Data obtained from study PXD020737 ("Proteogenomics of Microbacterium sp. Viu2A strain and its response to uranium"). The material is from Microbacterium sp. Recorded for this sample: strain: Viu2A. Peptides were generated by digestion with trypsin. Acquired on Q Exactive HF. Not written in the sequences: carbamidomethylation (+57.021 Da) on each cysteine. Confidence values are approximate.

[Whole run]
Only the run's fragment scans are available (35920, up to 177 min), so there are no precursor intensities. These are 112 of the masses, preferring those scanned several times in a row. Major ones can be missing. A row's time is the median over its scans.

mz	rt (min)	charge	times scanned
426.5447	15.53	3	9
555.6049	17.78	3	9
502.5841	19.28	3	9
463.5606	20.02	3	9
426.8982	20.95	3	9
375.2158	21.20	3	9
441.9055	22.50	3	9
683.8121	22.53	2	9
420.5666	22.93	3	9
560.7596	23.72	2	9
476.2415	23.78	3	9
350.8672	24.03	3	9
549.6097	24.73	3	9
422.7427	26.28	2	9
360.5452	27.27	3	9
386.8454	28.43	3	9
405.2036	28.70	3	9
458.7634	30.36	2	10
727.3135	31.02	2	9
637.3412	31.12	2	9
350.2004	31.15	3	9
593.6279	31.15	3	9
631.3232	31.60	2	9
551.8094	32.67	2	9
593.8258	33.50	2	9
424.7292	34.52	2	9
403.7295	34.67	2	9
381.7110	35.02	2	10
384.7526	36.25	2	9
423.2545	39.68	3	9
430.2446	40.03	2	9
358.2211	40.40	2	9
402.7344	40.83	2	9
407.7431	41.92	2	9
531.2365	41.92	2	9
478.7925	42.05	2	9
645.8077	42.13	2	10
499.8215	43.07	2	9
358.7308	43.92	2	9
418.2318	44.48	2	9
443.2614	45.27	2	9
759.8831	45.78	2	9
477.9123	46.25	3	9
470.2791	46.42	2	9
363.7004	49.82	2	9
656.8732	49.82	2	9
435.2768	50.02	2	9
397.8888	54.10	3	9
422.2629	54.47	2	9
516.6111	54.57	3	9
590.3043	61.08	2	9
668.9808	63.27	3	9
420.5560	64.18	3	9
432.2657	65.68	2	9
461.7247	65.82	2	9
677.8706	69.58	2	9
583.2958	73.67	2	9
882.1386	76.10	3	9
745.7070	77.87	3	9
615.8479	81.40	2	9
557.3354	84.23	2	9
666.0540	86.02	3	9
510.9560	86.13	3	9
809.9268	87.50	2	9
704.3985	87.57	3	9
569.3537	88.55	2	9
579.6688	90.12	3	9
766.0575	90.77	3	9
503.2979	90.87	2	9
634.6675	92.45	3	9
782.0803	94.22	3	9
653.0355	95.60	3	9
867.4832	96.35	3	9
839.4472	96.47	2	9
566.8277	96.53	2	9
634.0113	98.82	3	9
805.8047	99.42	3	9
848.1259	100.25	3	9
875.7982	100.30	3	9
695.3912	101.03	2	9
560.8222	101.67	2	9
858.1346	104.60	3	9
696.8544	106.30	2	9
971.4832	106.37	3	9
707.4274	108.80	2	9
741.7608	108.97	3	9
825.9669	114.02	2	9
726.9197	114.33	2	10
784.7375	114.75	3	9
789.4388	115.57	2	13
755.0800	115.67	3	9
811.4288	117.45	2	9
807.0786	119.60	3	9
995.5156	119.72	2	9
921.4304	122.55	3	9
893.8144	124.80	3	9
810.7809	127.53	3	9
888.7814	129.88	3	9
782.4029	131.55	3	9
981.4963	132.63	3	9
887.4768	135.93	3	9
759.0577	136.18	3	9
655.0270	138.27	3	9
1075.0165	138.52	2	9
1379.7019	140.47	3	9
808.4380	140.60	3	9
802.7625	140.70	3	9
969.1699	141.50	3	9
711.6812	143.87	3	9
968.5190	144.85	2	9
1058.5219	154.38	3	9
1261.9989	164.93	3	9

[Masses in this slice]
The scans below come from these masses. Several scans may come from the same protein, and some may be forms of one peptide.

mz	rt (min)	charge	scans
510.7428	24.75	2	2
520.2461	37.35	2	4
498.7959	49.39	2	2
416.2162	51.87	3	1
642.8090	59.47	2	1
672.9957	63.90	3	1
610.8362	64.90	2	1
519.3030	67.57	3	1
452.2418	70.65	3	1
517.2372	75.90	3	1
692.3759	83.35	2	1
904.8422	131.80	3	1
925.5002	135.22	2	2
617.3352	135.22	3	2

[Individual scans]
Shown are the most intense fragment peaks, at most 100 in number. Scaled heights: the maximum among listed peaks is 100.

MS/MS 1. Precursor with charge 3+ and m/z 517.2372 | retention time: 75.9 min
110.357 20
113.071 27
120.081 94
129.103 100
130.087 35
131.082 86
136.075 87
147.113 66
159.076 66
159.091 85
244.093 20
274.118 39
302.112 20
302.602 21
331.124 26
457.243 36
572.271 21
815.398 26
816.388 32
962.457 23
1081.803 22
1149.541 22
Leading candidate: ASQDWFDKDFYK
Confidence: 99%
Alternatives: none
Peak identities:
immonium F	120.081
y(1)-H2O	129.103
y(1)-NH3	130.087
a(2)	131.082
immonium Y	136.075
y(1)	147.113
b(2)	159.076
immonium W	159.091
internal QD	244.093
internal DW-CO	274.118
internal DW	302.112
internal SQD	331.124
y(3)	457.243
y(4)	572.271
y(6)	815.398
y(7)	962.457

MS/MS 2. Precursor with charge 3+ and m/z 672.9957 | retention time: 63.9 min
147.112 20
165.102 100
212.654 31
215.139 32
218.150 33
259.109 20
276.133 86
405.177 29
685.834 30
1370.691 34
Leading candidate: FQELEPDENPRAELMAK
Confidence: 90%
Alternatives: none
Peak identities:
y(1)	147.112
y(2)	218.150
b(2)-NH3	259.109
b(2)	276.133
b(3)	405.177
y(12)++	685.834
y(12)	1370.691

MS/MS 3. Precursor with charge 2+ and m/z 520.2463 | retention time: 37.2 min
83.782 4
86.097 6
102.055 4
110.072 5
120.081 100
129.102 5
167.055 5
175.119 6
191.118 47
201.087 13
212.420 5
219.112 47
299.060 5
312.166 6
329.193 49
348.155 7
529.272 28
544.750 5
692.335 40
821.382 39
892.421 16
Leading candidate: FAEYAEPGR
Confidence: 99%
Alternatives: none
Peak identities:
immonium E	102.055
immonium F	120.081
y(1)	175.119
a(2)	191.118
internal AE	201.087
b(2)	219.112
y(3)-NH3	312.166
y(3)	329.193
b(3)	348.155
y(5)	529.272
y(6)	692.335
y(7)	821.382
y(8)	892.421

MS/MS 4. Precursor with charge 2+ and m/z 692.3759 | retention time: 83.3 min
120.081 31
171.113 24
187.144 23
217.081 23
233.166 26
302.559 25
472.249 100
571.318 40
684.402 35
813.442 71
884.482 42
Leading candidate: VASELAELVPEAR
Confidence: 99%
Alternatives: none
Peak identities:
b(2)	171.113
internal SE	217.081
y(4)	472.249
b(6)	571.318
y(6)	684.402
b(8)	813.442
y(8)	884.482

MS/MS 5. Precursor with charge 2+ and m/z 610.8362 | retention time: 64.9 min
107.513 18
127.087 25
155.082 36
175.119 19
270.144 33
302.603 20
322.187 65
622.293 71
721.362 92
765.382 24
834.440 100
Leading candidate: VSTVLVGQDFR
Confidence: 99%
Alternatives: none
Peak identities:
y(1)	175.119
b(3)-H2O	270.144
y(2)	322.187
y(5)	622.293
y(6)	721.362
y(7)	834.440

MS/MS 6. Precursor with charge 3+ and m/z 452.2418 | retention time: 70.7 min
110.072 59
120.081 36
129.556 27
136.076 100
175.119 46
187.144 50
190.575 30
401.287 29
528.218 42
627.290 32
Leading candidate: HQFDVPTELIR
Confidence: 90%
Alternatives: none
Peak identities:
immonium H	110.072
immonium F	120.081
y(1)	175.119
y(3)	401.287
b(4)	528.218
b(5)	627.290

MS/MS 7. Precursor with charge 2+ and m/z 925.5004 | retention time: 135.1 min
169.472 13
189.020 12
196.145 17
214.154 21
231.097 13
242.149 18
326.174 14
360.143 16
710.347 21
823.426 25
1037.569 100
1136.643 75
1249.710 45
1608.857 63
Leading candidate: QLTEELVTLLAYEATR
Confidence: 90%
Alternatives: none
Peak identities:
a(2)	214.154
internal TE	231.097
b(2)	242.149
b(3)-NH3	326.174
internal TEE	360.143
y(6)	710.347
y(7)	823.426
y(9)	1037.569
y(10)	1136.643
y(11)	1249.710
y(14)	1608.857

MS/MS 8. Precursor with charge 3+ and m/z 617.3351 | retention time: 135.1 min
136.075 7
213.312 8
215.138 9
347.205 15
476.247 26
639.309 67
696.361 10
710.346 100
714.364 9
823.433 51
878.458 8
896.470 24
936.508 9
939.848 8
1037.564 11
The same neutral mass as scan 7, at another charge and at about the same time. Recurring here: scan 7's y(6), y(7) and y(9).
Leading candidate: QLTEELVTLLAYEATR
Confidence: 99%
Alternatives: none
Peak identities:
immonium Y	136.075
internal LT	215.138
y(3)	347.205
y(4)	476.247
y(5)	639.309
b(6)-H2O	696.361
y(6)	710.346
b(6)	714.364
y(7)	823.433
b(8)-H2O	896.470
y(8)	936.508
y(9)	1037.564

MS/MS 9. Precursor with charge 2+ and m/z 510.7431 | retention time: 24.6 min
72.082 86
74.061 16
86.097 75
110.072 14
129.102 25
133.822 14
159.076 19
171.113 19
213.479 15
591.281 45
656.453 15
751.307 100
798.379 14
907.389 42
Leading candidate: LGVCESEAR
Confidence: 99%
Alternatives: none
Peak identities:
immonium V	72.082
immonium L/I	86.097
b(2)	171.113
y(5)	591.281
y(6)	751.307
y(8)	907.389

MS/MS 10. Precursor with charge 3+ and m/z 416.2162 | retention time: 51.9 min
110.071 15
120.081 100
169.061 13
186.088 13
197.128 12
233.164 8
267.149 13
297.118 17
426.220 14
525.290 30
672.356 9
Leading candidate: EGQIFFVHNR
Confidence: 90%
Alternatives: none
Peak identities:
immonium H	110.071
immonium F	120.081
b(2)-H2O	169.061
internal GQ	186.088
b(3)-H2O	297.118
y(3)	426.220
y(4)	525.290
y(5)	672.356

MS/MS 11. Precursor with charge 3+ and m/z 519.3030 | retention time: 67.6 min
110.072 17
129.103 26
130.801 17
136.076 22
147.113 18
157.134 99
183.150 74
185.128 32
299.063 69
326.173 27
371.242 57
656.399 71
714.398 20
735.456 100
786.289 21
Leading candidate: ALASLHEVPGPIPVR
Confidence: 60%
Alternatives: none
Peak identities:
immonium H	110.072
a(2)	157.134
b(2)	185.128
internal EVP	326.173
y(3)	371.242
y(7)	735.456

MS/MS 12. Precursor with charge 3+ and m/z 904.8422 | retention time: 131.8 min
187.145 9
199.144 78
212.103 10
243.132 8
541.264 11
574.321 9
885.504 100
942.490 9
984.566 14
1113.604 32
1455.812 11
Leading candidate: VVVPVTFTEATLGATIEVPTLGGDVVK
Confidence: 60%
Alternatives: none
Peak identities:
b(2)	199.144
internal IE	243.132
internal PTLGGD	541.264
y(6)	574.321
y(9)	885.504
y(10)	984.566
y(11)	1113.604
y(15)	1455.812

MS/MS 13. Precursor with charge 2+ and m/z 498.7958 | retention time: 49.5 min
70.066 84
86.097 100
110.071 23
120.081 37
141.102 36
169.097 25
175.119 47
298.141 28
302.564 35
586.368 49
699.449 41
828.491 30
Leading candidate: APEIIAQVR
Confidence: 99%
Alternatives: none
Peak identities:
immonium P	70.066
immonium L/I	86.097
a(2)	141.102
b(2)	169.097
y(1)	175.119
b(3)	298.141
y(5)	586.368
y(6)	699.449
y(7)	828.491

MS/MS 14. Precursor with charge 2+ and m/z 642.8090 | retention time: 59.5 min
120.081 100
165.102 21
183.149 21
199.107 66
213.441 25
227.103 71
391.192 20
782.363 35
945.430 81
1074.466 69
Leading candidate: IPEYYIDSER
Confidence: 90%
Alternatives: none
Peak identities:
a(2)	183.149
internal PE-CO	199.107
internal PE	227.103
y(3)	391.192
y(6)	782.363
y(7)	945.430
y(8)	1074.466

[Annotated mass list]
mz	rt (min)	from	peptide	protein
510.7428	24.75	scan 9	LGVCESEAR	Cell division protein FtsK (A0A4Y4B7H6)
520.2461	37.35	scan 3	FAEYAEPGR	Sulfurtransferase (A0A4Y4B5P2)
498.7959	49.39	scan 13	APEIIAQVR	Uncharacterized protein (A0ACD4B225)
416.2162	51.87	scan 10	EGQIFFVHNR	mfd
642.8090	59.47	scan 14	IPEYYIDSER	mfd
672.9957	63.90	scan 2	FQELEPDENPRAELMAK	DnaJ domain-containing protein (A0ACD4B5J1)
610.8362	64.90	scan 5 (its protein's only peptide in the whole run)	VSTVLVGQDFR	Riboflavin biosynthesis protein (A0AAD3X4G4) (rests on one peptide)
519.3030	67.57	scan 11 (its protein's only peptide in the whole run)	ALASLHEVPGPIPVR (uncertain)	N-acylneuraminate cytidylyltransferase (A0AAJ5V9Z2), if the peptide is right (rests on one peptide)
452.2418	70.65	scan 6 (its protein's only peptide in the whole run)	HQFDVPTELIR	DUF1972 domain-containing protein (A0ACD4B720) (rests on one peptide)
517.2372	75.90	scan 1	ASQDWFDKDFYK	DnaJ domain-containing protein (A0ACD4B5J1)
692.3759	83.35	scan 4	VASELAELVPEAR	mfd
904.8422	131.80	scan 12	VVVPVTFTEATLGATIEVPTLGGDVVK (uncertain)	DnaJ domain-containing protein (A0ACD4B5J1), if the peptide is right
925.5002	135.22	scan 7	QLTEELVTLLAYEATR	upp
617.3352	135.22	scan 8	QLTEELVTLLAYEATR	upp

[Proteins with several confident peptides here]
- Scans 1 and 2: 2 peptides of DnaJ domain-containing protein (NMQ05_16870, A0ACD4B5J1, Microbacterium maritypicum). These scans cover residues 2-13 and 308-324 of its 327 residues. Scan 12 may belong here too.
- Scans 4, 10 and 14: 3 peptides of Transcription-repair-coupling factor (mfd, A0AAD3ZZ97, Microbacterium maritypicum). These scans cover residues 843-852, 859-871 and 1041-1050 of its 1191 residues.